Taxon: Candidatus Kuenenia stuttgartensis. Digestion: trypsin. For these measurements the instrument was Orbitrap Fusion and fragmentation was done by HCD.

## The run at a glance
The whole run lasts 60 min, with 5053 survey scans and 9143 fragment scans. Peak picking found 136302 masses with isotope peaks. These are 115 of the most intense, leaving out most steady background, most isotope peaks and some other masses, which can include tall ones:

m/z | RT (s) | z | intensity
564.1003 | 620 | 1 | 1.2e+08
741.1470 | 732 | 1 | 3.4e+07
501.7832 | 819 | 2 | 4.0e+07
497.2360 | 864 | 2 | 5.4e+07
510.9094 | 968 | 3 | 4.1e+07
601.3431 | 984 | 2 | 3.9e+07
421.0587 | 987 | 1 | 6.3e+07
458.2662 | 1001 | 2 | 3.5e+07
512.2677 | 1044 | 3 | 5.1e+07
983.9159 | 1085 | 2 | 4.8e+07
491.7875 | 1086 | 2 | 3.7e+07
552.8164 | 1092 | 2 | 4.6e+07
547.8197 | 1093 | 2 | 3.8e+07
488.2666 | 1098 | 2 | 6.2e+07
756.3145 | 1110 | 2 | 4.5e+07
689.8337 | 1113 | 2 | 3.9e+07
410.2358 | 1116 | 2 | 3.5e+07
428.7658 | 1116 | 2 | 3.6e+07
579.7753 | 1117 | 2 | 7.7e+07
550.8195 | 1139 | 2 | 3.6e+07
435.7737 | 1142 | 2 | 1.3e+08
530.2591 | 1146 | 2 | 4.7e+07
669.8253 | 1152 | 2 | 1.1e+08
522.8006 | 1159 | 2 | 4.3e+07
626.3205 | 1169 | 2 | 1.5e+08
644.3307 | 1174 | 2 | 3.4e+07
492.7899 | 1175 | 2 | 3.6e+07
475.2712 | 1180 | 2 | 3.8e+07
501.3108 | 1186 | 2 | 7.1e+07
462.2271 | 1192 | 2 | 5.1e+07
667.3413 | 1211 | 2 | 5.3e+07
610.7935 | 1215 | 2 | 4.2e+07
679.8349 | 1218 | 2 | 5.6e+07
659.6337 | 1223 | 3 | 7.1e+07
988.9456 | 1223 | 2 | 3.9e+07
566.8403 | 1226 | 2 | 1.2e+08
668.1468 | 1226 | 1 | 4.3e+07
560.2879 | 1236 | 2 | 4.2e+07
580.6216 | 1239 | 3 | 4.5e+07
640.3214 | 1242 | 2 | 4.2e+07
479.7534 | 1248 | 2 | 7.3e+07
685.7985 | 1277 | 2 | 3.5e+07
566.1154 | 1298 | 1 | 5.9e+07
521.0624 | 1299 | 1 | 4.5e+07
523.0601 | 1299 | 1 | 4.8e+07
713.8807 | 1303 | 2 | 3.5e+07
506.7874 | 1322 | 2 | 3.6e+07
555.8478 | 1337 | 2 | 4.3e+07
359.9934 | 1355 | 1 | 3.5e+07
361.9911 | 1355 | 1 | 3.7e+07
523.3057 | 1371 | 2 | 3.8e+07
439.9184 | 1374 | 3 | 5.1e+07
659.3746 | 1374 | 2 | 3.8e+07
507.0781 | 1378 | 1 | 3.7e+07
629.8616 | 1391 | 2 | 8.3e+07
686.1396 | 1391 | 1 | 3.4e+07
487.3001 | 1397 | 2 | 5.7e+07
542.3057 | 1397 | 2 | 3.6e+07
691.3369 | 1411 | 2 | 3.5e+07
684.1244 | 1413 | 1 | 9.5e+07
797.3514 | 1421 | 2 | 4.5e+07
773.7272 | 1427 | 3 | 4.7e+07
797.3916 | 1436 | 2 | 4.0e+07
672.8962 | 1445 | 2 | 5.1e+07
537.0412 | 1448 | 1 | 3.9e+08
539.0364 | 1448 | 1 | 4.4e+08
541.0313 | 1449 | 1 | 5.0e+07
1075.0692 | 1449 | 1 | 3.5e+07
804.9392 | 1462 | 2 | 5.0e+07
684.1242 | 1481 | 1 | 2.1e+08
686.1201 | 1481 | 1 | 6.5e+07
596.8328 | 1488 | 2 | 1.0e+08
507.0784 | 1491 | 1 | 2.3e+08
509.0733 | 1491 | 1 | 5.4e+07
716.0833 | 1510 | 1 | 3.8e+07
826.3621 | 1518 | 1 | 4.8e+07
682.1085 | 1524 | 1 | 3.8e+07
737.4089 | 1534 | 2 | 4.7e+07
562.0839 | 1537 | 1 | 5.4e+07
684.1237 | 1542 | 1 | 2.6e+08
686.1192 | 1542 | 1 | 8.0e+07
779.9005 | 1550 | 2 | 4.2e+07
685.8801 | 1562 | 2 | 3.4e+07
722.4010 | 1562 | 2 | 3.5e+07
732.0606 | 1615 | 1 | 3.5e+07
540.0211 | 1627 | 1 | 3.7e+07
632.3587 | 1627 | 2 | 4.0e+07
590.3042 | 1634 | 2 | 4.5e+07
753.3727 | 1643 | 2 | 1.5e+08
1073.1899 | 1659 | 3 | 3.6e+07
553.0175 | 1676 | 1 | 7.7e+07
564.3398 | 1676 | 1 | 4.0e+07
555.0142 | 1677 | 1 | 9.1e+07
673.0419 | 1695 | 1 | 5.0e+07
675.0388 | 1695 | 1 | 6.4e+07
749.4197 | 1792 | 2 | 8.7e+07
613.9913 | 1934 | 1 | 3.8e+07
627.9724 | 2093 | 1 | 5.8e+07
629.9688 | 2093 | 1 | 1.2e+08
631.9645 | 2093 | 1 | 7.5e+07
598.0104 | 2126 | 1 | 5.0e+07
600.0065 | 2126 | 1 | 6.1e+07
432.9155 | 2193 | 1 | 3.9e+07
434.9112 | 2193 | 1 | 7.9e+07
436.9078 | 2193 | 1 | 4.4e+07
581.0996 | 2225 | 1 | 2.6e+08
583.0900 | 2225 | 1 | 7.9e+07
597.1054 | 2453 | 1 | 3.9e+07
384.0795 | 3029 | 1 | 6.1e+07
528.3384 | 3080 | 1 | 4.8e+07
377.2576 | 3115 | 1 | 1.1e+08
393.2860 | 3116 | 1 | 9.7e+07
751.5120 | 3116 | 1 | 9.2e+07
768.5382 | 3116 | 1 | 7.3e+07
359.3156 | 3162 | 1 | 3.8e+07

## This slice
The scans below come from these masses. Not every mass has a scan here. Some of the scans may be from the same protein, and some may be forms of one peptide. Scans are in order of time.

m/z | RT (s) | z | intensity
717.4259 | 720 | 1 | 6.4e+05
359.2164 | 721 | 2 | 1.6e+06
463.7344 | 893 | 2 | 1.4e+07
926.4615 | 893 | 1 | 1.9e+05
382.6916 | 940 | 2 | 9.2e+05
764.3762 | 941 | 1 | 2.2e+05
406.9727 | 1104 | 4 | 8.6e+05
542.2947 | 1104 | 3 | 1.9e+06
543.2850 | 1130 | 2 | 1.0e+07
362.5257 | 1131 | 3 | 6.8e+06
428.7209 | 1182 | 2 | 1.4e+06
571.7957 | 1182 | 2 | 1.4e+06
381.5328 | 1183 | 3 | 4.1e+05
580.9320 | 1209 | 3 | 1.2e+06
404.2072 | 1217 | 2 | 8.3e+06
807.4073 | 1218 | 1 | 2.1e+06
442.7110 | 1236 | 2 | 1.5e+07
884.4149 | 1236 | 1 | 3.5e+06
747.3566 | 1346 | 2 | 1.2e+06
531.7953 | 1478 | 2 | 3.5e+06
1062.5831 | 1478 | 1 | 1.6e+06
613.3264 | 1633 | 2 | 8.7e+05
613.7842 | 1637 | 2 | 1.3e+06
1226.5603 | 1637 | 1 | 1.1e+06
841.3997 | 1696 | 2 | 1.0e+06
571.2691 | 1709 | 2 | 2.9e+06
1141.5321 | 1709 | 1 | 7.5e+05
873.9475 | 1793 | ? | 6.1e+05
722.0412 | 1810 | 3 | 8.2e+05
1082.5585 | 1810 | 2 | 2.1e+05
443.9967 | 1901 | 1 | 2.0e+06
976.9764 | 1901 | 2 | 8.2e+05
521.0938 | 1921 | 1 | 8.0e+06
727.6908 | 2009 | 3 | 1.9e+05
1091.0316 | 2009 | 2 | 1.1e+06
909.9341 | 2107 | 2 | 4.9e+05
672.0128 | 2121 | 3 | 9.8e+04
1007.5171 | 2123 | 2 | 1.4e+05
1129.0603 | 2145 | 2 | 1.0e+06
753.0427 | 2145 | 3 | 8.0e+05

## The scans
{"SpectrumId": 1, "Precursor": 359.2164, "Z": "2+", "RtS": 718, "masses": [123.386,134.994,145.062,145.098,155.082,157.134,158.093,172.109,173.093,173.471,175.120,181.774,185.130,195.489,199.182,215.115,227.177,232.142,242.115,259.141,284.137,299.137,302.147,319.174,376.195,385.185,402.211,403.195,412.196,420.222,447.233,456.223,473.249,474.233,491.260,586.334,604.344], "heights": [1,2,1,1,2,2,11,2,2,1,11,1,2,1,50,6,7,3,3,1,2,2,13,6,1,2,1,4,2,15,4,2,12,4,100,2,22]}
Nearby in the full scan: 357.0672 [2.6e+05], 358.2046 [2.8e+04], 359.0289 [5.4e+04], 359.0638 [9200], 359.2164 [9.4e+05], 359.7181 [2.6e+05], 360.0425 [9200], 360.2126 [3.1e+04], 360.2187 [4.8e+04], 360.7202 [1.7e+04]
Assignments:
* 175.120 = y1 +R
* 232.142 = y2 +G
* 319.174 = y3 +S
* 420.222 = y4 +T
* 491.260 = y5 +A
* 604.344 = y6 +I
* 227.177 = b2 +II
* 158.093 = y1-NH3
* 215.115 = y2-NH3
* 302.147 = y3-NH3
* 402.211 = y4-H2O
* 403.195 = y4-NH3
* 473.249 = y5-H2O
* 474.233 = y5-NH3
* 586.334 = y6-H2O
* 199.182 = a2
* 145.062 = SG internal
* 145.098 = AT-CO internal
* 155.082 = AT-H2O internal
* 157.134 = IA-CO internal
* 173.093 = AT internal
* 185.130 = IA internal
Top hit: IIATSGR
Estimated confidence: 0.99
Source protein: Putative ribokinase RbsK (rbsK, Q1PYW4, Kuenenia stuttgartiensis)

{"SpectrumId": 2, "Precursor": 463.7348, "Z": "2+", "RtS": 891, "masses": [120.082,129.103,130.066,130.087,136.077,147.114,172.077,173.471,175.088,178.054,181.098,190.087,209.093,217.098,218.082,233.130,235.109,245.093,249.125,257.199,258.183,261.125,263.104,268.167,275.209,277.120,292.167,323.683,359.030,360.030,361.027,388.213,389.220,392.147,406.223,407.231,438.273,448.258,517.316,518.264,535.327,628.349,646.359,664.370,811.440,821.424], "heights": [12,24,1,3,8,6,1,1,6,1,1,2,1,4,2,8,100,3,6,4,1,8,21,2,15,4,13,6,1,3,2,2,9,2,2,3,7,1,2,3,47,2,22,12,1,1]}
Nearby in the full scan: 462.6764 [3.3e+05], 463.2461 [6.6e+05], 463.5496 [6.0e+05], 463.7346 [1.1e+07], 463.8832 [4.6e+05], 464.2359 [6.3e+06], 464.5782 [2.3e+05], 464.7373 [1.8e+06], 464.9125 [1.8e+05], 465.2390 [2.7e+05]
Assignments:
* 147.114 = y1 +K
* 275.209 = y2 +K
* 438.273 = y3 +Y
* 535.327 = y4 +P
* 268.167 = y4++
* 664.370 = y5 +E
* 811.440 = y6 +F
* 406.223 = y6++
* 263.104 = b2 +DF
* 392.147 = b3 +E
* 129.103 = y1-H2O
* 130.087 = y1-NH3
* 257.199 = y2-H2O
* 258.183 = y2-NH3
* 517.316 = y4-H2O
* 646.359 = y5-H2O
* 323.683 = y5-H2O++
* 245.093 = b2-H2O
* 235.109 = a2
* 233.130 = PY-CO internal
* 249.125 = FE-CO internal
* 261.125 = PY internal
* 277.120 = FE internal
* 292.167 = YK internal
* 389.220 = PYK internal
* 518.264 = EPYK internal
* 120.082 = imm(F)
* 136.077 = imm(Y)
Top hit: DFEPYKK
Estimated confidence: 0.99
Source protein: Putative ribokinase RbsK (rbsK, Q1PYW4, Kuenenia stuttgartiensis)

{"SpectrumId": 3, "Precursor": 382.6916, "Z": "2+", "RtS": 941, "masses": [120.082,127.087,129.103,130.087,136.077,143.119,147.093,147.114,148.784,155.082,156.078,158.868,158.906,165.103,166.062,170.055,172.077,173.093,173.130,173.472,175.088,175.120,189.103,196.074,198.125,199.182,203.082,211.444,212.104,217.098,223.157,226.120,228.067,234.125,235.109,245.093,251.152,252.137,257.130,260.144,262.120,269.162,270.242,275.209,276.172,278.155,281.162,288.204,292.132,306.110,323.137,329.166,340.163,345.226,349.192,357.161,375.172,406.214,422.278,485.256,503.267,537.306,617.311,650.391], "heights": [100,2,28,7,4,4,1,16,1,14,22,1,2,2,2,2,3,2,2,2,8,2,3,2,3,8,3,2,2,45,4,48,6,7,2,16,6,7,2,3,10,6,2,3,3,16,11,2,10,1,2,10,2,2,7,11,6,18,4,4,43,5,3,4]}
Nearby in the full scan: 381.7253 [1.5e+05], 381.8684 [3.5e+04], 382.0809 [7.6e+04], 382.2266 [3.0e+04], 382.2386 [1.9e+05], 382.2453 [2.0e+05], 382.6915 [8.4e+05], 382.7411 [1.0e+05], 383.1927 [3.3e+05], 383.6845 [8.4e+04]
Assignments:
* 147.114 = y1 +K
* 278.155 = y2 +M
* 349.192 = y3 +A
* 406.214 = y4 +G
* 503.267 = y5 +P
* 252.137 = y5++
* 617.311 = y6 +N
* 262.120 = b2 +FN
* 129.103 = y1-H2O
* 130.087 = y1-NH3
* 260.144 = y2-H2O
* 245.093 = b2-NH3
* 234.125 = a2
* 127.087 = PG-CO internal
* 155.082 = PG internal
* 212.104 = NP internal
* 226.120 = PGA internal
* 340.163 = NPGA internal
* 357.161 = PGAM internal
* 120.082 = imm(F)
Top hit: FNPGAMK
Estimated confidence: 0.99
Source protein: Putative ribokinase RbsK (rbsK, Q1PYW4, Kuenenia stuttgartiensis)

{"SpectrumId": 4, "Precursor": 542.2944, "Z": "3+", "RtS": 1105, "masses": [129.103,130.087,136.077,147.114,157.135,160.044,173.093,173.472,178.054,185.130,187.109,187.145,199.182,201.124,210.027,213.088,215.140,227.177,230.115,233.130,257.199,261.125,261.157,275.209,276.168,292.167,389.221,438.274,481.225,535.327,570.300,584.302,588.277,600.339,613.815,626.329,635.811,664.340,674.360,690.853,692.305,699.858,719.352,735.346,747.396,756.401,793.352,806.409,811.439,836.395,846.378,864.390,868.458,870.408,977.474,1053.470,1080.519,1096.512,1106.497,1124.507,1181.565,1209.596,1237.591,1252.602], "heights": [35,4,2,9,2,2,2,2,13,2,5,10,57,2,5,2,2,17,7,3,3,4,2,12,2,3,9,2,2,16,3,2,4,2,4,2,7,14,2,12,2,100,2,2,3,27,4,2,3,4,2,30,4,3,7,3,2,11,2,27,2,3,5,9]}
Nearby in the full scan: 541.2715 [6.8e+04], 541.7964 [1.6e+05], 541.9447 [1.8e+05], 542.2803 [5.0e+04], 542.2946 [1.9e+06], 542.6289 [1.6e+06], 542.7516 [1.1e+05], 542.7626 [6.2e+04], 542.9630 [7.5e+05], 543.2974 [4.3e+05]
Relative to scan 2, this peptide measures about 698.41 Da heavier. The peaks in common include scan 2's y1, y2, y3, y4 and y6.
Assignments:
* 147.114 = y1 +K
* 275.209 = y2 +K
* 438.274 = y3 +Y
* 535.327 = y4 +P
* 811.439 = y6 +FE
* 570.300 = y9++ +GRD
* 613.815 = y10++ +S
* 664.340 = y11++ +T
* 699.858 = y12++ +A
* 756.401 = y13++ +I
* 227.177 = b2 +II
* 129.103 = y1-H2O
* 130.087 = y1-NH3
* 257.199 = y2-H2O
* 1209.596 = y10-NH3
* 690.853 = y12-H2O++
* 747.396 = y13-H2O++
* 199.182 = a2
* 157.135 = IA-CO internal
* 173.093 = AT internal
* 185.130 = IA internal
* 233.130 = PY-CO internal
* 261.125 = PY internal
* 292.167 = YK internal
* 389.221 = PYK internal
* 136.077 = imm(Y)
Top hit: IIATSGRDFEPYKK
Estimated confidence: 0.99
Source protein: Putative ribokinase RbsK (rbsK, Q1PYW4, Kuenenia stuttgartiensis)

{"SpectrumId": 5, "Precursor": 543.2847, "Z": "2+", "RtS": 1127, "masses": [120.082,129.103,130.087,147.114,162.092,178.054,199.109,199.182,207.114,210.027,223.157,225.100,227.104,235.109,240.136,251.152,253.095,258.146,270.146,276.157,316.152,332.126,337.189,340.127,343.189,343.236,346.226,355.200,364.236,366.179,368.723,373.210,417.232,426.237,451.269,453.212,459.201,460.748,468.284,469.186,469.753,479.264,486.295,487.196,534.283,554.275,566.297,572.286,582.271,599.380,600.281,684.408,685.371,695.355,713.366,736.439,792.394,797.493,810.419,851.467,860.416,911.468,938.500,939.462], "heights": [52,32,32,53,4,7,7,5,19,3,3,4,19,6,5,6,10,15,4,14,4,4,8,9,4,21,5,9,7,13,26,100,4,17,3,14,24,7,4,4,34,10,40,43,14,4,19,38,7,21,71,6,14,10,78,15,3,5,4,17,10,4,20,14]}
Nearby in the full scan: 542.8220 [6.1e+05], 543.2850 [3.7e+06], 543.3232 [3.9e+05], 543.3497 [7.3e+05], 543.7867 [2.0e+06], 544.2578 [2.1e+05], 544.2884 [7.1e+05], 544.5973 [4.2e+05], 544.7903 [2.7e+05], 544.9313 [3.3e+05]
Assignments:
* 147.114 = y1 +K
* 276.157 = y2 +E
* 373.210 = y3 +P
* 486.295 = y4 +L
* 599.380 = y5 +I
* 736.439 = y6 +H
* 368.723 = y6++
* 851.467 = y7 +D
* 426.237 = y7++
* 938.500 = y8 +S
* 469.753 = y8++
* 235.109 = b2 +FS
* 487.196 = b4 +DH
* 600.281 = b5 +I
* 713.366 = b6 +L
* 810.419 = b7 +P
* 939.462 = b8 +E
* 129.103 = y1-H2O
* 130.087 = y1-NH3
* 258.146 = y2-H2O
* 355.200 = y3-H2O
* 468.284 = y4-H2O
* 417.232 = y7-H2O++
* 460.748 = y8-H2O++
* 332.126 = b3-H2O
* 469.186 = b4-H2O
* 582.271 = b5-H2O
* 695.355 = b6-H2O
* 207.114 = a2
* 459.201 = a4
* 572.286 = a5
* 685.371 = a6
* 911.468 = a8
* 534.283 = prec-H2O++
* 199.109 = PE-CO internal
* 223.157 = HI-CO internal
* 225.100 = DH-CO internal
* 227.104 = PE internal
* 251.152 = HI internal
* 253.095 = DH internal
* 340.127 = SDH internal
* 364.236 = HIL internal
* 366.179 = DHI internal
* 453.212 = SDHI internal
* 479.264 = DHIL internal
* 120.082 = imm(F)
Top hit: FSDHILPEK
Estimated confidence: 0.99
Source protein: Putative ribokinase RbsK (rbsK, Q1PYW4, Kuenenia stuttgartiensis)

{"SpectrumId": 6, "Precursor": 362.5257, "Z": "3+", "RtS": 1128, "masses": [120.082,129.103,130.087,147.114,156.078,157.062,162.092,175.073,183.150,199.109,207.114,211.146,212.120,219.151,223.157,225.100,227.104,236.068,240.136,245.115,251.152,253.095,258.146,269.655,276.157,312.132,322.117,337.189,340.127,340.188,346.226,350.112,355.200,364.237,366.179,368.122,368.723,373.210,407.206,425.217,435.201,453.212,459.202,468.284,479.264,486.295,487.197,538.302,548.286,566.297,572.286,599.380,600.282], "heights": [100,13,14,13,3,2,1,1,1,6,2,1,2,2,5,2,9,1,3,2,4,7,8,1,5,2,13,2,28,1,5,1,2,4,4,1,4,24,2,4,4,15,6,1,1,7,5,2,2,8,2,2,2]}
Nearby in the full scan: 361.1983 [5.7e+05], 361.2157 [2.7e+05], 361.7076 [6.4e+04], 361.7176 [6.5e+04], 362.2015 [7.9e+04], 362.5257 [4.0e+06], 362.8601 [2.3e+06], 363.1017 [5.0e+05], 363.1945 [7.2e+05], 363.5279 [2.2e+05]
The same neutral mass as scan 5, in a different charge state and at about the same time. Recurring here: that scan's b4, b5, y1, y2, y3, y4, y5 and y6++.
Assignments:
* 147.114 = y1 +K
* 276.157 = y2 +E
* 373.210 = y3 +P
* 486.295 = y4 +L
* 599.380 = y5 +I
* 368.723 = y6++ +H
* 487.197 = b4
* 600.282 = b5 +I
* 129.103 = y1-H2O
* 130.087 = y1-NH3
* 258.146 = y2-H2O
* 355.200 = y3-H2O
* 468.284 = y4-H2O
* 207.114 = a2
* 459.202 = a4
* 572.286 = a5
* 183.150 = LP-CO internal
* 199.109 = PE-CO internal
* 211.146 = LP internal
* 223.157 = HI-CO internal
* 225.100 = DH-CO internal
* 227.104 = PE internal
* 251.152 = HI internal
* 253.095 = DH internal
* 322.117 = SDH-H2O internal
* 340.127 = SDH internal
* 340.188 = LPE internal
* 364.237 = HIL internal
* 366.179 = DHI internal
* 453.212 = SDHI internal
* 479.264 = DHIL internal
* 120.082 = imm(F)
Top hit: FSDHILPEK
Estimated confidence: 0.99
Source protein: Putative ribokinase RbsK (rbsK, Q1PYW4, Kuenenia stuttgartiensis)

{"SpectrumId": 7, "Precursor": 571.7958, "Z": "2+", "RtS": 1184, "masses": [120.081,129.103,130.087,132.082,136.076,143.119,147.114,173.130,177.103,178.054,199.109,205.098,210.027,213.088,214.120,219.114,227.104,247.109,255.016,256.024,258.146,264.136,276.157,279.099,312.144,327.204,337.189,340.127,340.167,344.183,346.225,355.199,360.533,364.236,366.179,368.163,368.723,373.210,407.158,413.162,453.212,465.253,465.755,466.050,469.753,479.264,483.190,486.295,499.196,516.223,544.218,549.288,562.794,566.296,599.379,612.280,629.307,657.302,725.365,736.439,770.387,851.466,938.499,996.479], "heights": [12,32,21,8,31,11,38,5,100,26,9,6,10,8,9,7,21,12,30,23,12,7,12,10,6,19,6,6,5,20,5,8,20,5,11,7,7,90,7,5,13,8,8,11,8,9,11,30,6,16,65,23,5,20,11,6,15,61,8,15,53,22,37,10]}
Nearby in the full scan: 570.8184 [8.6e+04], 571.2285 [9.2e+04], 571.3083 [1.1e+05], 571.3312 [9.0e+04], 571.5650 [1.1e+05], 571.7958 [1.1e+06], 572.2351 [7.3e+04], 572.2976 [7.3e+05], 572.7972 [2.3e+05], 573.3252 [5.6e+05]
Against scan 6, the neutral mass is about 57.02 Da heavier. Shared peaks include that scan's y1, y2, y3, y4, y5 and y6++. Shifted by that mass: that scan's b4 to 544.218, b5 to 657.302.
Assignments:
* 147.114 = y1 +K
* 276.157 = y2 +E
* 373.210 = y3 +P
* 486.295 = y4 +L
* 599.379 = y5 +I
* 736.439 = y6 +H
* 368.723 = y6++
* 851.466 = y7 +D
* 938.499 = y8 +S
* 469.753 = y8++
* 205.098 = b1 +[Carbamidomethyl]-F
* 407.158 = b3 +SD
* 544.218 = b4 +H
* 657.302 = b5 +I
* 770.387 = b6 +L
* 996.479 = b8 +PE
* 129.103 = y1-H2O
* 130.087 = y1-NH3
* 258.146 = y2-H2O
* 355.199 = y3-H2O
* 177.103 = a1
* 264.136 = a2
* 516.223 = a4
* 629.307 = a5
* 562.794 = prec-H2O++
* 199.109 = PE-CO internal
* 227.104 = PE internal
* 340.127 = SDH internal
* 364.236 = HIL internal
* 366.179 = DHI internal
* 453.212 = SDHI internal
* 479.264 = DHIL internal
* 120.081 = imm(F)
Top hit: [Carbamidomethyl]-FSDHILPEK
Estimated confidence: 0.90
Source protein: Putative ribokinase RbsK (rbsK, Q1PYW4, Kuenenia stuttgartiensis)

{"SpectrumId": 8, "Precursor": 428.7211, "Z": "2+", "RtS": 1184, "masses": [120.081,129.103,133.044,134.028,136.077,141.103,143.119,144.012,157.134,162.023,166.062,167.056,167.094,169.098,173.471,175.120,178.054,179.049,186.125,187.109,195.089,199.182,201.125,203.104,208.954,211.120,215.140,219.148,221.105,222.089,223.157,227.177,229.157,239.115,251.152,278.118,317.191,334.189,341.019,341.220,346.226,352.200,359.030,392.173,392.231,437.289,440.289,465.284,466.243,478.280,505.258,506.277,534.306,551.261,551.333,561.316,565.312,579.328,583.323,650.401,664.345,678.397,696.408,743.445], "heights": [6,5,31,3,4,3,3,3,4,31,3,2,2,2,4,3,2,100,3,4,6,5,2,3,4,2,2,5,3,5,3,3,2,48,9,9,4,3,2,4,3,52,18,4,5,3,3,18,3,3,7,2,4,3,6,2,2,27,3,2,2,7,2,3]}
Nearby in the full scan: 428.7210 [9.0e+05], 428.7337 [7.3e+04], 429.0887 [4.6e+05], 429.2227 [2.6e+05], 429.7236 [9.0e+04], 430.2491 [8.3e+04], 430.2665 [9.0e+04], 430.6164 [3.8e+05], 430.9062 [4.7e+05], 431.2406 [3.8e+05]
Assignments:
* 179.049 = y1 +C[Carbamidomethyl]
* 278.118 = y2 +V
* 239.115 = b2 +TH
* 352.200 = b3 +L
* 465.284 = b4 +L
* 579.328 = b5 +N
* 678.397 = b6 +V
* 221.105 = b2-H2O
* 334.189 = b3-H2O
* 561.316 = b5-H2O
* 211.120 = a2
* 437.289 = a4
* 551.333 = a5
* 650.401 = a6
* 199.182 = LL-CO internal
* 223.157 = HL-CO internal
* 227.177 = LL internal
* 251.152 = HL internal
* 341.220 = LLN internal
* 440.289 = LLNV internal
* 478.280 = HLLN internal
* 133.044 = imm(C(cam))
Top hit: THLLNVC[Carbamidomethyl]
Estimated confidence: 0.95
Source protein: Putative ribokinase RbsK (rbsK, Q1PYW4, Kuenenia stuttgartiensis)

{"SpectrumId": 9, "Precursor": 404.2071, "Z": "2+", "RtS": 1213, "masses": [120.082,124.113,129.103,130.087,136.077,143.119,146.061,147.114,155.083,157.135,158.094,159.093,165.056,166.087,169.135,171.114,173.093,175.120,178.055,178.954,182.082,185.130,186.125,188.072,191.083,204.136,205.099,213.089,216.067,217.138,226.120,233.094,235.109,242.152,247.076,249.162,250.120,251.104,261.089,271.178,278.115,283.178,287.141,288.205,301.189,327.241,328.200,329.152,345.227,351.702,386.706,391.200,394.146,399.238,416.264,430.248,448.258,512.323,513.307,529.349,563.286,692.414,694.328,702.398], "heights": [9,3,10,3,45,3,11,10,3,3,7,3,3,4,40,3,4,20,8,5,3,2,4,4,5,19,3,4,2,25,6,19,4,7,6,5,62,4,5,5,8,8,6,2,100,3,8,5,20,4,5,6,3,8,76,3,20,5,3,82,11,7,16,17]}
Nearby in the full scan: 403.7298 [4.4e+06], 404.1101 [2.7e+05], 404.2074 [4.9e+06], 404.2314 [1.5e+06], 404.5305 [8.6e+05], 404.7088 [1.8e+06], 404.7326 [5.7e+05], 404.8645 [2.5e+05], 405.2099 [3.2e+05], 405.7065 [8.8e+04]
Assignments:
* 147.114 = y1 +K
* 204.136 = y2 +G
* 301.189 = y3 +P
* 448.258 = y4 +F
* 563.286 = y5 +D
* 694.328 = y6 +M
* 129.103 = y1-H2O
* 130.087 = y1-NH3
* 186.125 = y2-H2O
* 283.178 = y3-H2O
* 430.248 = y4-H2O
* 217.138 = a2
* 394.146 = MDF internal
* 120.082 = imm(F)
Top hit: IMDFPGK
Estimated confidence: 0.99
Source protein: Putative ribokinase RbsK (rbsK, Q1PYW4, Kuenenia stuttgartiensis)

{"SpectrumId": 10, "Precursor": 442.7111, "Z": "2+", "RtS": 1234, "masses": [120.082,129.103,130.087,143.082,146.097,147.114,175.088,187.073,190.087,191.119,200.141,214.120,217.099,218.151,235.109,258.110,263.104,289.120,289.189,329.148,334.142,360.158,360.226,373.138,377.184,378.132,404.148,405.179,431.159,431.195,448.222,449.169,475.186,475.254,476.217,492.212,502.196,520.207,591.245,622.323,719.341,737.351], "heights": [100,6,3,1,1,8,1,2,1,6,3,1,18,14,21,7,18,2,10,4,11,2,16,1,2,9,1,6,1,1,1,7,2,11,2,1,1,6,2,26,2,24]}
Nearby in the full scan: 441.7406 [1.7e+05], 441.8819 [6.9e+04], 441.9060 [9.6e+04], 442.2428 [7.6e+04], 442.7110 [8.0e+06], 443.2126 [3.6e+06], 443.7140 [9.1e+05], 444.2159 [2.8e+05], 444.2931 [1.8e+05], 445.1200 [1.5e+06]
Assignments:
* 147.114 = y1 +K
* 218.151 = y2 +A
* 289.189 = y3 +A
* 360.226 = y4 +A
* 475.254 = y5 +D
* 622.323 = y6 +F
* 737.351 = y7 +D
* 263.104 = b2 +FD
* 129.103 = y1-H2O
* 130.087 = y1-NH3
* 200.141 = y2-H2O
* 719.341 = y7-H2O
* 235.109 = a2
* 143.082 = AA internal
* 187.073 = DA internal
* 214.120 = AAA internal
* 258.110 = DAA internal
* 329.148 = DAAA internal
* 334.142 = FDA internal
* 378.132 = DFD internal
* 405.179 = FDAA internal
* 449.169 = DFDA internal
* 120.082 = imm(F)
Top hit: FDFDAAAK
Estimated confidence: 0.99
Source protein: Putative ribokinase RbsK (rbsK, Q1PYW4, Kuenenia stuttgartiensis)

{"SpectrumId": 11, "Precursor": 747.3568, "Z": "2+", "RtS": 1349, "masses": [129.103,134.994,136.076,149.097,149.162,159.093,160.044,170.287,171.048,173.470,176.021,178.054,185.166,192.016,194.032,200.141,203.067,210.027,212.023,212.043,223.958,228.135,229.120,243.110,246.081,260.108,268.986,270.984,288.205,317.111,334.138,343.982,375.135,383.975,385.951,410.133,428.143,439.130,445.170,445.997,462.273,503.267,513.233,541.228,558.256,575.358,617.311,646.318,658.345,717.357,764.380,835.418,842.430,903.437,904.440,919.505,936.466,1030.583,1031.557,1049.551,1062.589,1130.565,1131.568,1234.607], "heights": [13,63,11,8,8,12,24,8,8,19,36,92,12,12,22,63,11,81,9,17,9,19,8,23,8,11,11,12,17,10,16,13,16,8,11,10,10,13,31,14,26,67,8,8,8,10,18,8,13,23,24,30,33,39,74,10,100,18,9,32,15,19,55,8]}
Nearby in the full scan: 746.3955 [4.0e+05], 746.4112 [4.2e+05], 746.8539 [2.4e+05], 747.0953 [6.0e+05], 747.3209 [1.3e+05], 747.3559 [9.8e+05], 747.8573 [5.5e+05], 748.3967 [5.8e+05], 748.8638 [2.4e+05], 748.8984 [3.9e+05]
Assignments:
* 503.267 = y5
* 617.311 = y6 +N
* 764.380 = y7 +F
* 835.418 = y8 +A
* 936.466 = y9 +T
* 1049.551 = y10 +I
* 203.067 = b2 +SD
* 317.111 = b3 +N
* 445.170 = b4 +Q
* 558.256 = b5 +I
* 129.103 = y1-H2O
* 428.143 = b4-NH3
* 541.228 = b5-NH3
* 260.108 = GAM internal
Top hit: SDNQITAFNPGAMK
Estimated confidence: 0.99
Source protein: Putative ribokinase RbsK (rbsK, Q1PYW4, Kuenenia stuttgartiensis)

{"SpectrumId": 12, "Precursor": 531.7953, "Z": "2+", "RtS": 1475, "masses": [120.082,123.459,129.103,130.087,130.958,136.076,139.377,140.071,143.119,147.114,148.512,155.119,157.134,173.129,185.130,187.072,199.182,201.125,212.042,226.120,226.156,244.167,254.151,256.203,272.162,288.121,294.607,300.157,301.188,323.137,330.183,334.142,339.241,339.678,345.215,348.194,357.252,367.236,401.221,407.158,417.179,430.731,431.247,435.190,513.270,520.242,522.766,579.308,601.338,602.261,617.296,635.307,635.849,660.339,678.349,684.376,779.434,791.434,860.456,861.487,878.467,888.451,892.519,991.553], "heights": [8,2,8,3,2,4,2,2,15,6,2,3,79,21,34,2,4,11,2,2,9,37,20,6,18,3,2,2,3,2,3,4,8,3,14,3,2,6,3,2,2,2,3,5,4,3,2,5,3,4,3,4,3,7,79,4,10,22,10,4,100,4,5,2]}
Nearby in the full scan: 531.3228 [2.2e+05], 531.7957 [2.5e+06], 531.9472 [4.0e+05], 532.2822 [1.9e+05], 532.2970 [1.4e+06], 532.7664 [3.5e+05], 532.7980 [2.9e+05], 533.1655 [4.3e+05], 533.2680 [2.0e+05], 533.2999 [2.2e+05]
Assignments:
* 147.114 = y1 +K
* 244.167 = y2 +P
* 345.215 = y3 +T
* 678.349 = y6 +FGE
* 339.678 = y6++
* 791.434 = y7 +L
* 878.467 = y8 +S
* 991.553 = y9 +L
* 185.130 = b2 +AL
* 272.162 = b3 +S
* 129.103 = y1-H2O
* 130.087 = y1-NH3
* 226.156 = y2-H2O
* 513.270 = y5-H2O
* 660.339 = y6-H2O
* 860.456 = y8-H2O
* 430.731 = y8-H2O++
* 254.151 = b3-H2O
* 367.236 = b4-H2O
* 157.134 = a2
* 173.129 = LS-CO internal
* 187.072 = GE internal
* 201.125 = LS internal
* 288.121 = GET internal
* 330.183 = SLF-H2O internal
* 334.142 = FGE internal
* 348.194 = SLF internal
* 435.190 = FGET internal
* 120.082 = imm(F)
Top hit: ALSLFGETPK
Estimated confidence: 0.99
Source protein: Putative ribokinase RbsK (rbsK, Q1PYW4, Kuenenia stuttgartiensis)

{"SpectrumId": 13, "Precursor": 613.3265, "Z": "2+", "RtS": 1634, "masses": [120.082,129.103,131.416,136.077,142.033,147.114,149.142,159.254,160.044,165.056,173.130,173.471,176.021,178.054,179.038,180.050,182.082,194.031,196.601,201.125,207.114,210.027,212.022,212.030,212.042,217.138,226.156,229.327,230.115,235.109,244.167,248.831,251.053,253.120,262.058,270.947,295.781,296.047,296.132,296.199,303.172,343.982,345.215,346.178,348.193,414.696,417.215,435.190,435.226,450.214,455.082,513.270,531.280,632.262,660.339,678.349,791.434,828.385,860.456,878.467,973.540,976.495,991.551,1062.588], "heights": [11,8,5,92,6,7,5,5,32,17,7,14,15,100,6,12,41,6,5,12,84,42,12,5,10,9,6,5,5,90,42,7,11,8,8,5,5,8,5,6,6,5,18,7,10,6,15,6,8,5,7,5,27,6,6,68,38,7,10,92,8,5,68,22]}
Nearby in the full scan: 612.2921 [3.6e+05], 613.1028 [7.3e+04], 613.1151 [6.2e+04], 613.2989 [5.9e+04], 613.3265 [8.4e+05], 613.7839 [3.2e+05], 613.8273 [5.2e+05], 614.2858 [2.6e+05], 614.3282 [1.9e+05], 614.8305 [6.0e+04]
Compared with scan 12, this peptide measures about 163.06 Da heavier. Shared peaks include that scan's y1, y2, y3, y6, y7, y8 and y9. Shifted by that mass: that scan's b2 to 348.193 (b3 here), b3 to 435.226 (b4 here).
Assignments:
* 147.114 = y1 +K
* 244.167 = y2 +P
* 345.215 = y3 +T
* 531.280 = y5 +GE
* 678.349 = y6 +F
* 791.434 = y7 +L
* 878.467 = y8 +S
* 991.551 = y9 +L
* 1062.588 = y10 +A
* 235.109 = b2 +YA
* 348.193 = b3 +L
* 435.226 = b4 +S
* 129.103 = y1-H2O
* 226.156 = y2-H2O
* 513.270 = y5-H2O
* 660.339 = y6-H2O
* 860.456 = y8-H2O
* 973.540 = y9-H2O
* 417.215 = b4-H2O
* 207.114 = a2
* 173.130 = LS-CO internal
* 201.125 = LS internal
* 435.190 = FGET internal
* 120.082 = imm(F)
* 136.077 = imm(Y)
Top hit: YALSLFGETPK
Estimated confidence: 0.99
Source protein: Putative ribokinase RbsK (rbsK, Q1PYW4, Kuenenia stuttgartiensis)

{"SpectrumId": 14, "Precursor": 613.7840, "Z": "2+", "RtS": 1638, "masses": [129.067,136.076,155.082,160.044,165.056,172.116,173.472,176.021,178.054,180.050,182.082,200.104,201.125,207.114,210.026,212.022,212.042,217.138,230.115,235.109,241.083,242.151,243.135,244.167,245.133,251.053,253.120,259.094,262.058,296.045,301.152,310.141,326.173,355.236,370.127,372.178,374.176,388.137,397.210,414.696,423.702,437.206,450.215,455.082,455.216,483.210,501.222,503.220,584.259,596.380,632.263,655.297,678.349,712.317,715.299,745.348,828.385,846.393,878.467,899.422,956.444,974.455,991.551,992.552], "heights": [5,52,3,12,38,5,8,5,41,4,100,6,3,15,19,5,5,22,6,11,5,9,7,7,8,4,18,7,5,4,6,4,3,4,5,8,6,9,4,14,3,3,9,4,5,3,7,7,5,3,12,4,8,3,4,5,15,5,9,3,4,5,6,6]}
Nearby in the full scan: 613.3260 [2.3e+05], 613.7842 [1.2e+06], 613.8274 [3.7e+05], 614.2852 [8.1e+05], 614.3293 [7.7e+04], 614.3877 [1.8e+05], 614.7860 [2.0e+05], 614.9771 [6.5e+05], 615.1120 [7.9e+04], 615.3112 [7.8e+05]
Assignments:
* 182.082 = y1 +Y
* 253.120 = y2 +A
* 310.141 = y3 +G
* 245.133 = b2 +MI
* 374.176 = b3 +E
* 503.220 = b4 +E
* 632.263 = b5 +E
* 745.348 = b6 +L
* 846.393 = b7 +T
* 974.455 = b9 +AG
* 235.109 = y2-H2O
* 828.385 = b7-H2O
* 899.422 = b8-H2O
* 956.444 = b9-H2O
* 217.138 = a2
* 129.067 = AG internal
* 200.104 = AGA internal
* 230.115 = TAG internal
* 241.083 = EE-H2O internal
* 243.135 = IE internal
* 259.094 = EE internal
* 301.152 = TAGA internal
* 370.127 = EEE-H2O internal
* 372.178 = IEE internal
* 388.137 = EEE internal
* 501.222 = IEEE internal
* 136.076 = imm(Y)
Top hit: MIEEELTAGAY
Estimated confidence: 0.99
Source protein: Putative ribokinase RbsK (rbsK, Q1PYW4, Kuenenia stuttgartiensis)

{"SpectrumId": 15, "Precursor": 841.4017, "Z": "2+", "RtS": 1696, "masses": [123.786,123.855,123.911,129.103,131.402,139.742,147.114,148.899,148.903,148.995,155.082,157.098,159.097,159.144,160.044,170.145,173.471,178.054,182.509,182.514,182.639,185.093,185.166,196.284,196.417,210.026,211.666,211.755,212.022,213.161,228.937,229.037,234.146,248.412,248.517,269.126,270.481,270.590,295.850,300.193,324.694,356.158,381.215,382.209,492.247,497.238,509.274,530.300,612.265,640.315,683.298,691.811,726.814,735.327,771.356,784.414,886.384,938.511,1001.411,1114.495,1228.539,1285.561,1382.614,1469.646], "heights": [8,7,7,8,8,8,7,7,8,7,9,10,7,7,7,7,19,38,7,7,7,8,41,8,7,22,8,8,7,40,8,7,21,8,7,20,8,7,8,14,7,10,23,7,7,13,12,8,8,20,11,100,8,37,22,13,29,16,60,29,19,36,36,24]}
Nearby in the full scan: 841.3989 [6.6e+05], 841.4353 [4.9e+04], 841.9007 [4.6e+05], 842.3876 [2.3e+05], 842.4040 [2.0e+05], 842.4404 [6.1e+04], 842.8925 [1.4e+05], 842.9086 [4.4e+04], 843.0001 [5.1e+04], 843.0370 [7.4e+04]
Assignments:
* 147.114 = y1 +K
* 234.146 = y2 +S
* 381.215 = y3 +F
* 509.274 = y4 +Q
* 640.315 = y5 +M
* 771.356 = y6 +M
* 886.384 = y7 +D
* 1001.411 = y8 +D
* 1114.495 = y9 +L
* 1228.539 = y10 +N
* 1285.561 = y11 +G
* 1382.614 = y12 +P
* 691.811 = y12++
* 1469.646 = y13 +S
* 735.327 = y13++
* 213.161 = b2 +IV
* 300.193 = b3 +S
* 129.103 = y1-H2O
* 492.247 = y4-NH3
* 683.298 = y12-NH3++
* 726.814 = y13-NH3++
* 185.166 = a2
* 155.082 = PG internal
* 157.098 = SP-CO internal
* 185.093 = SP internal
* 269.126 = PGN internal
* 356.158 = SPGN internal
* 382.209 = PGNL internal
* 497.238 = PGNLD internal
* 612.265 = PGNLDD internal
Top hit: IVSPGNLDDMMQFSK
Estimated confidence: 0.99
Source protein: Putative ribokinase RbsK (rbsK, Q1PYW4, Kuenenia stuttgartiensis)

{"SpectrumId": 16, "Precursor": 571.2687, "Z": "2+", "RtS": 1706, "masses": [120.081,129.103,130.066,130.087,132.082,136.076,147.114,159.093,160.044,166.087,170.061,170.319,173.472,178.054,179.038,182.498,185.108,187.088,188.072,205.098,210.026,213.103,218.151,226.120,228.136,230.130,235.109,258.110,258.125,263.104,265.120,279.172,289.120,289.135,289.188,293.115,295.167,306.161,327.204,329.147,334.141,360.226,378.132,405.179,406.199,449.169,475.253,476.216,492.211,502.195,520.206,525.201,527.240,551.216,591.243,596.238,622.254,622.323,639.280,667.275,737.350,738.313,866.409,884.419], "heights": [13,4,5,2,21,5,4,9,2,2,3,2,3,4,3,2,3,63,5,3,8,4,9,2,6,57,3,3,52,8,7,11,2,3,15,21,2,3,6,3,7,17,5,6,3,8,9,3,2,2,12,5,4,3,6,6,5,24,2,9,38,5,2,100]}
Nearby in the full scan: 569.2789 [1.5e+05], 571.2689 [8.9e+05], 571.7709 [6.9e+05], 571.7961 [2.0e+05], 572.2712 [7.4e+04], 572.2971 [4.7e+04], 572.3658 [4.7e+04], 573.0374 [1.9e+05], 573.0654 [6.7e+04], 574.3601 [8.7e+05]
Against scan 10, this peptide measures about 257.12 Da heavier. The peaks in common include that scan's y1, y2, y3, y4, y5, y6 and y7.
Assignments:
* 147.114 = y1 +K
* 218.151 = y2 +A
* 289.188 = y3 +A
* 360.226 = y4 +A
* 475.253 = y5 +D
* 622.323 = y6 +F
* 737.350 = y7 +D
* 884.419 = y8 +F
* 258.125 = b2 +AW
* 129.103 = y1-H2O
* 130.087 = y1-NH3
* 866.409 = y8-H2O
* 527.240 = y9-NH3++
* 230.130 = a2
* 235.109 = FD-CO internal
* 258.110 = DAA internal
* 263.104 = FD internal
* 329.147 = DAAA internal
* 334.141 = FDA internal
* 378.132 = DFD internal
* 405.179 = FDAA internal
* 449.169 = DFDA internal
* 525.201 = FDFD internal
* 120.081 = imm(F)
* 159.093 = imm(W)
Top hit: AWFDFDAAAK
Estimated confidence: 0.99
Source protein: Putative ribokinase RbsK (rbsK, Q1PYW4, Kuenenia stuttgartiensis)

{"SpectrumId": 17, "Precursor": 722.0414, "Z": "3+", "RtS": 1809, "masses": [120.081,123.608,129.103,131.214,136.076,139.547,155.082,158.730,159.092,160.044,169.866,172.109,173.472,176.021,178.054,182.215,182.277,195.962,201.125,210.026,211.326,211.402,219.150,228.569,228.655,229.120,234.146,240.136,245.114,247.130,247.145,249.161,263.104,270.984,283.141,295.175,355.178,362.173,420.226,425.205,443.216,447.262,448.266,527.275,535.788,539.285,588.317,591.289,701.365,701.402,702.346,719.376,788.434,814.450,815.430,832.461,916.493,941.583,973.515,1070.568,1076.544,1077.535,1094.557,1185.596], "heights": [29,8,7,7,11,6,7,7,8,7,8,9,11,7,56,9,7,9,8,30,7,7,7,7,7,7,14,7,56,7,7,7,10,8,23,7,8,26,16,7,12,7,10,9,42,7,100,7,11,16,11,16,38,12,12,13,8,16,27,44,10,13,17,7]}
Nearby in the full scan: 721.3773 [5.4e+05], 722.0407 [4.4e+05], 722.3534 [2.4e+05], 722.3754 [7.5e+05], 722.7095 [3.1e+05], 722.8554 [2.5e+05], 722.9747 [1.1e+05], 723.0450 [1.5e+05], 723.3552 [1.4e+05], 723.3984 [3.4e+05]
Assignments:
* 234.146 = y2 +SK
* 420.226 = y3 +W
* 588.317 = y5 +PA
* 701.402 = y6 +L
* 788.434 = y7 +S
* 916.493 = y8 +Q
* 973.515 = y9 +G
* 1070.568 = y10 +P
* 535.788 = y10++
* 1185.596 = y11 +D
* 719.376 = b6
* 832.461 = b7 +I
* 1094.557 = b9 +FD
* 129.103 = y1-H2O
* 527.275 = y10-NH3++
* 240.136 = b2-NH3
* 539.285 = b5-NH3
* 701.365 = b6-H2O
* 702.346 = b6-NH3
* 814.450 = b7-H2O
* 815.430 = b7-NH3
* 1076.544 = b9-H2O
* 1077.535 = b9-NH3
* 155.082 = PG internal
* 201.125 = SL internal
* 263.104 = FD internal
* 283.141 = PGQ internal
* 355.178 = PAW internal
* 120.081 = imm(F)
* 136.076 = imm(Y)
* 159.092 = imm(W)
Top hit: QKGIEYIFDPGQSLPAWSK
Estimated confidence: 0.99
Source protein: Putative ribokinase RbsK (rbsK, Q1PYW4, Kuenenia stuttgartiensis)

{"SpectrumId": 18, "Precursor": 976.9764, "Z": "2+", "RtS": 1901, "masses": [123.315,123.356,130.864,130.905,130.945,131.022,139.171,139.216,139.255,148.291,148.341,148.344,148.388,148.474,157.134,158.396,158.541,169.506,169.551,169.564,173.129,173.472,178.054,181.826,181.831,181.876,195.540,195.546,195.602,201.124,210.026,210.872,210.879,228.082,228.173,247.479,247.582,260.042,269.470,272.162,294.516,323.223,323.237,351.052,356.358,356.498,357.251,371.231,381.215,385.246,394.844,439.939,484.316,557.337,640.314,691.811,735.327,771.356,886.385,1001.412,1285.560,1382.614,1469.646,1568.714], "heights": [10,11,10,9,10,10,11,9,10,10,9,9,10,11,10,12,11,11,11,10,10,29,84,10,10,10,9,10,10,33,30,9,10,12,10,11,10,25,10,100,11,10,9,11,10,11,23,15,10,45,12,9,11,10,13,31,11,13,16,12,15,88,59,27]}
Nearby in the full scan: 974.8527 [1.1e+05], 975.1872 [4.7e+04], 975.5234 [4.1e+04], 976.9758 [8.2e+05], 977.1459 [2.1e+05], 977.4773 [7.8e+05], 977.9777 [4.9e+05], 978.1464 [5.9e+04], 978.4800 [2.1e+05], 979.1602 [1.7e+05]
Against scan 15, the neutral mass is about 271.15 Da heavier. The peaks in common include that scan's y6, y7, y8, y11, y12, y12++, y13 and y13++. Moved by the same mass: scan 15's b2 to 484.316 (b5 here).
Assignments:
* 381.215 = y3 +FSK
* 640.314 = y5 +MQ
* 771.356 = y6 +M
* 886.385 = y7 +D
* 1001.412 = y8 +D
* 1285.560 = y11 +GNL
* 1382.614 = y12 +P
* 691.811 = y12++
* 1469.646 = y13 +S
* 735.327 = y13++
* 1568.714 = y14 +V
* 201.124 = b2 +SL
* 272.162 = b3 +A
* 385.246 = b4 +I
* 484.316 = b5 +V
* 173.129 = a2
* 357.251 = a4
* 371.231 = AIVS internal
Top hit: SLAIVSPGNLDDMMQFSK
Estimated confidence: 0.99
Source protein: Putative ribokinase RbsK (rbsK, Q1PYW4, Kuenenia stuttgartiensis)

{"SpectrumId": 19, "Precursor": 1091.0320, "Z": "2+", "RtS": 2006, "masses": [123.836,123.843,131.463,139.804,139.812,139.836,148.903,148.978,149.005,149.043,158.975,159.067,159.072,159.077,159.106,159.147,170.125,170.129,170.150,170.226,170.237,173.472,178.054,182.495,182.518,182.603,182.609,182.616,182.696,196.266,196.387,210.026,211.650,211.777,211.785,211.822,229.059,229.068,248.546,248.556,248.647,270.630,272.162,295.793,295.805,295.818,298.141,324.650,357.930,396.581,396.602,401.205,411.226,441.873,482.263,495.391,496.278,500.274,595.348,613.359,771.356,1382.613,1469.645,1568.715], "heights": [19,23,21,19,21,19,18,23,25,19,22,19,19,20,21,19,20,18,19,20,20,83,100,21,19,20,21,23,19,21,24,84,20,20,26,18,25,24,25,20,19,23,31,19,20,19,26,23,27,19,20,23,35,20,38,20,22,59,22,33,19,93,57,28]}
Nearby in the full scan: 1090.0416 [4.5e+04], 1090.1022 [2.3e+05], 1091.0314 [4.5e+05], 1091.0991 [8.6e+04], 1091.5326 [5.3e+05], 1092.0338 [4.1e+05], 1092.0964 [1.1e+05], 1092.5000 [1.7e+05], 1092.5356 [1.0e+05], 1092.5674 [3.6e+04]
Relative to scan 18, the neutral mass is about 228.11 Da heavier. Recurring here: that scan's y6, y12, y13 and y14. Shifted by that mass: scan 18's b3 to 500.274 (b5 here), b4 to 613.359 (b6 here).
Assignments:
* 771.356 = y6
* 1382.613 = y12
* 1469.645 = y13 +S
* 1568.715 = y14 +V
* 500.274 = b5
* 613.359 = b6 +I
* 298.141 = b3-H2O
* 411.226 = b4-H2O
* 482.263 = b5-H2O
* 595.348 = b6-H2O
* 272.162 = SLA internal
Top hit: EVSLAIVSPGNLDDMMQFSK
Estimated confidence: 0.90
Source protein: Putative ribokinase RbsK (rbsK, Q1PYW4, Kuenenia stuttgartiensis)

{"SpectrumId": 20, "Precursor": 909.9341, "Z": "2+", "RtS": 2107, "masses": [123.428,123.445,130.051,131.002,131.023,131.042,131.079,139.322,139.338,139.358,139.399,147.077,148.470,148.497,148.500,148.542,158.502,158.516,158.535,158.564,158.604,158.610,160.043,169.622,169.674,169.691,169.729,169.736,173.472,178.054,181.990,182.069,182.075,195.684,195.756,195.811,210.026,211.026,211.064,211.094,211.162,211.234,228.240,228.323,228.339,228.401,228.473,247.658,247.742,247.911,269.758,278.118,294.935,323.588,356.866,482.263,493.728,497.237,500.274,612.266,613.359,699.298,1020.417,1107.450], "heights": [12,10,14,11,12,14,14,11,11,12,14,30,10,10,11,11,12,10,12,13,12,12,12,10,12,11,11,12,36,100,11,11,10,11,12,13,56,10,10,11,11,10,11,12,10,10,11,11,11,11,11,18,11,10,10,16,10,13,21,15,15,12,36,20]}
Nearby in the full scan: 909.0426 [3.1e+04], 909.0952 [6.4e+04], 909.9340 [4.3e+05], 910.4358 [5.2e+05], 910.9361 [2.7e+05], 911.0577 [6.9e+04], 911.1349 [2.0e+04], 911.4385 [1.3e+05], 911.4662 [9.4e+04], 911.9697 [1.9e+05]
Compared with scan 19, this peptide measures about 362.20 Da lighter. Shared peaks include scan 19's b5 and b6. Moved by the same mass: scan 19's y12 to 1020.417 (y9 here), y13 to 1107.450 (y10 here).
Assignments:
* 147.077 = y1 +Q
* 278.118 = y2 +M
* 1020.417 = y9
* 1107.450 = y10 +S
* 500.274 = b5
* 613.359 = b6 +I
* 130.051 = y1-NH3
* 482.263 = b5-H2O
Top hit: EVSLAIVSPGNLDDMMQ
Estimated confidence: 0.90
Source protein: Putative ribokinase RbsK (rbsK, Q1PYW4, Kuenenia stuttgartiensis)

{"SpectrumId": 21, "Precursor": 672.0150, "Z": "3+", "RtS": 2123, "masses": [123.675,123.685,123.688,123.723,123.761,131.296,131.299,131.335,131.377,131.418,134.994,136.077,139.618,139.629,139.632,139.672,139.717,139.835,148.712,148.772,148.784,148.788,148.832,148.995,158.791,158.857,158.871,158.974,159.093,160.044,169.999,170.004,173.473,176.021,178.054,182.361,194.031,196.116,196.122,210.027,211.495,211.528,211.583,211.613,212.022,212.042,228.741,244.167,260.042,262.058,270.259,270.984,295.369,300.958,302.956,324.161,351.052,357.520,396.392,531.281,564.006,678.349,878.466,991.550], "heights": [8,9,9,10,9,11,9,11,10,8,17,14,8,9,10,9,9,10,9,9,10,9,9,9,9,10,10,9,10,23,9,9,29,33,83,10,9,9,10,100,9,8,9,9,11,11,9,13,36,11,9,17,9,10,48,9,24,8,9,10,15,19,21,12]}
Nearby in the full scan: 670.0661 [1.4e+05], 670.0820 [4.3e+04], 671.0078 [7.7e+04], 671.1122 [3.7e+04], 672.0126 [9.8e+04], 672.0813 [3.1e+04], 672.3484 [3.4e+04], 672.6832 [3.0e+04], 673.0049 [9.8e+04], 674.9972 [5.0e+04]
Compared with scan 13, the neutral mass is about 788.38 Da heavier. The peaks in common include that scan's y2, y5, y6, y8 and y9.
Assignments:
* 244.167 = y2 +PK
* 531.281 = y5 +GET
* 678.349 = y6 +F
* 878.466 = y8 +SL
* 991.550 = y9 +L
* 136.077 = imm(Y)
Top hit: FGGTAGNIAYALSLFGETPK
Estimated confidence: 0.85
Source protein: Putative ribokinase RbsK (rbsK, Q1PYW4, Kuenenia stuttgartiensis)

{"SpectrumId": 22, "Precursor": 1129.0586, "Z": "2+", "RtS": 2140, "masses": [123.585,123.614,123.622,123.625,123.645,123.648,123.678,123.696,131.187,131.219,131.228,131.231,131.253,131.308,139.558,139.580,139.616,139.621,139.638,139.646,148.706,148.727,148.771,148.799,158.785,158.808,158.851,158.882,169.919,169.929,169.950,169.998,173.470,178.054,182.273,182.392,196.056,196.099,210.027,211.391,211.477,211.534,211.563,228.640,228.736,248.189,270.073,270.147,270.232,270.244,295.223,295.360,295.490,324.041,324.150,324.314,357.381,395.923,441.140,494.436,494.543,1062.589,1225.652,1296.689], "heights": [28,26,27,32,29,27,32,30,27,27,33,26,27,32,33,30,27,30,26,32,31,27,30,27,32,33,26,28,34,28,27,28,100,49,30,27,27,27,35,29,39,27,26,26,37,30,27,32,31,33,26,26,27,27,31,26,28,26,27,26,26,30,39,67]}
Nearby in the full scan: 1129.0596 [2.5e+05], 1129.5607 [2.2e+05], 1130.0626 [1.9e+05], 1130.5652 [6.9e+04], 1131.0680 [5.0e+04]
Assignments:
* 1062.589 = y10
* 1225.652 = y11 +Y
* 1296.689 = y12 +A
Top hit: ENFGGTAGNIAYALSLFGETPK
Estimated confidence: 0.60
Source protein: Putative ribokinase RbsK (rbsK, Q1PYW4, Kuenenia stuttgartiensis), if the peptide is right

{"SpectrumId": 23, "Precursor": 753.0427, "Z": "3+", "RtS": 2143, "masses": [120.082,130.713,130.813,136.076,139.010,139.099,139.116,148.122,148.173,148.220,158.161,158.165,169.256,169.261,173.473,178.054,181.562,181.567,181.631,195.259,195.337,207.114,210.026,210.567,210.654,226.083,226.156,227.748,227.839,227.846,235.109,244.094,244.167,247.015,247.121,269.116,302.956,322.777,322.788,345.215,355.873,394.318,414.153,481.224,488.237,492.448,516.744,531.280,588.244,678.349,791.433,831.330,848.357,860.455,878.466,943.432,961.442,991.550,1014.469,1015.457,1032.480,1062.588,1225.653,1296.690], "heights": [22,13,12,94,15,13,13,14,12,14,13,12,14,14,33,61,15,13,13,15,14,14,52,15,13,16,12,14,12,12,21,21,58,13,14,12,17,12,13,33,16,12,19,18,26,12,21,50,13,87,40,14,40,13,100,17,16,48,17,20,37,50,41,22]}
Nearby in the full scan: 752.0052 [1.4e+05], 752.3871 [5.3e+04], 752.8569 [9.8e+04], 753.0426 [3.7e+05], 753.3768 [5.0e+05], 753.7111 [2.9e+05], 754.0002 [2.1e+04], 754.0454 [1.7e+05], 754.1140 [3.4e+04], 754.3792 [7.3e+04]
Compared with scan 21, the neutral mass is about 243.08 Da heavier. Recurring here: that scan's y2, y5, y6, y8 and y9.
Assignments:
* 244.167 = y2 +PK
* 345.215 = y3 +T
* 531.280 = y5 +GE
* 678.349 = y6 +F
* 791.433 = y7 +L
* 878.466 = y8 +S
* 991.550 = y9 +L
* 1062.588 = y10 +A
* 1225.653 = y11 +Y
* 1296.690 = y12 +A
* 244.094 = b2 +EN
* 848.357 = b9
* 961.442 = b10 +I
* 1032.480 = b11 +A
* 226.156 = y2-H2O
* 860.455 = y8-H2O
* 226.083 = b2-H2O
* 588.244 = b6-H2O
* 831.330 = b9-NH3
* 943.432 = b10-H2O
* 1014.469 = b11-H2O
* 1015.457 = b11-NH3
* 207.114 = AY-CO internal
* 235.109 = AY internal
* 120.082 = imm(F)
* 136.076 = imm(Y)
Top hit: ENFGGTAGNIAYALSLFGETPK
Estimated confidence: 0.99
Source protein: Putative ribokinase RbsK (rbsK, Q1PYW4, Kuenenia stuttgartiensis)

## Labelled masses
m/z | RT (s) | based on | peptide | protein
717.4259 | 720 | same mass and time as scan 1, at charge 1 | IIATSGR | rbsK
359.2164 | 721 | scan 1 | IIATSGR | rbsK
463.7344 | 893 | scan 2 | DFEPYKK | rbsK
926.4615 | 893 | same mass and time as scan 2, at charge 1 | DFEPYKK | rbsK
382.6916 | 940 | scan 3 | FNPGAMK | rbsK
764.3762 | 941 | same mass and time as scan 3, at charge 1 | FNPGAMK | rbsK
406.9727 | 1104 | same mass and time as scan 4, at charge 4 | IIATSGRDFEPYKK | rbsK
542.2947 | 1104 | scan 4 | IIATSGRDFEPYKK | rbsK
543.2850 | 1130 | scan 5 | FSDHILPEK | rbsK
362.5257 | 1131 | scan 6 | FSDHILPEK | rbsK
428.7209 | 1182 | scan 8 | THLLNVC[Carbamidomethyl] | rbsK
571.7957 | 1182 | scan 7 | [Carbamidomethyl]-FSDHILPEK | rbsK
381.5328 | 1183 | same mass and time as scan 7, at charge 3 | [Carbamidomethyl]-FSDHILPEK | rbsK
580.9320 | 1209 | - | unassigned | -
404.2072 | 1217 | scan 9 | IMDFPGK | rbsK
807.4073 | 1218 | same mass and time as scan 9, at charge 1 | IMDFPGK | rbsK
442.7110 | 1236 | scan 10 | FDFDAAAK | rbsK
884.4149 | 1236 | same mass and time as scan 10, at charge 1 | FDFDAAAK | rbsK
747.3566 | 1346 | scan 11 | SDNQITAFNPGAMK | rbsK
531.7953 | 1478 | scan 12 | ALSLFGETPK | rbsK
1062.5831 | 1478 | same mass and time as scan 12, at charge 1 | ALSLFGETPK | rbsK
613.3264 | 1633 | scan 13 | YALSLFGETPK | rbsK
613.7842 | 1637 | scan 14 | MIEEELTAGAY | rbsK
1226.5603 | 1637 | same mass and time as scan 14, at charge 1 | MIEEELTAGAY | rbsK
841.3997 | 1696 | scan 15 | IVSPGNLDDMMQFSK | rbsK
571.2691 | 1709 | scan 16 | AWFDFDAAAK | rbsK
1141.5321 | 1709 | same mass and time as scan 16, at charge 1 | AWFDFDAAAK | rbsK
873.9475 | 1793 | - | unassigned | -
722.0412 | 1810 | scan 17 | QKGIEYIFDPGQSLPAWSK | rbsK
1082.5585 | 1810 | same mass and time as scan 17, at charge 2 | QKGIEYIFDPGQSLPAWSK | rbsK
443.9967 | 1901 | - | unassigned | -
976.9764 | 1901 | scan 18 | SLAIVSPGNLDDMMQFSK | rbsK
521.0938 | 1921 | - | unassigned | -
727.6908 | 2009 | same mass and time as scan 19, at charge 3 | EVSLAIVSPGNLDDMMQFSK | rbsK
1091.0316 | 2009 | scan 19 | EVSLAIVSPGNLDDMMQFSK | rbsK
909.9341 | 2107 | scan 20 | EVSLAIVSPGNLDDMMQ | rbsK
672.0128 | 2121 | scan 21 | FGGTAGNIAYALSLFGETPK | rbsK
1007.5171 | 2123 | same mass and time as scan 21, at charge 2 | FGGTAGNIAYALSLFGETPK | rbsK
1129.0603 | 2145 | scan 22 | ENFGGTAGNIAYALSLFGETPK (uncertain) | rbsK, if the peptide is right
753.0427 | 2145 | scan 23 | ENFGGTAGNIAYALSLFGETPK | rbsK

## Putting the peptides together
- Scans 1, 2, 3, 4, 5, 6, 7, 8, 9, 10, 11, 12, 13, 14, 15, 16, 17, 18, 19, 20, 21 and 23: 20 peptides of Putative ribokinase RbsK (rbsK, Q1PYW4, Kuenenia stuttgartiensis). These scans cover residues 14-36, 44-79, 93-103, 109-122, 125-154 and 158-176 of its 316 residues. Scan 22 may belong here too.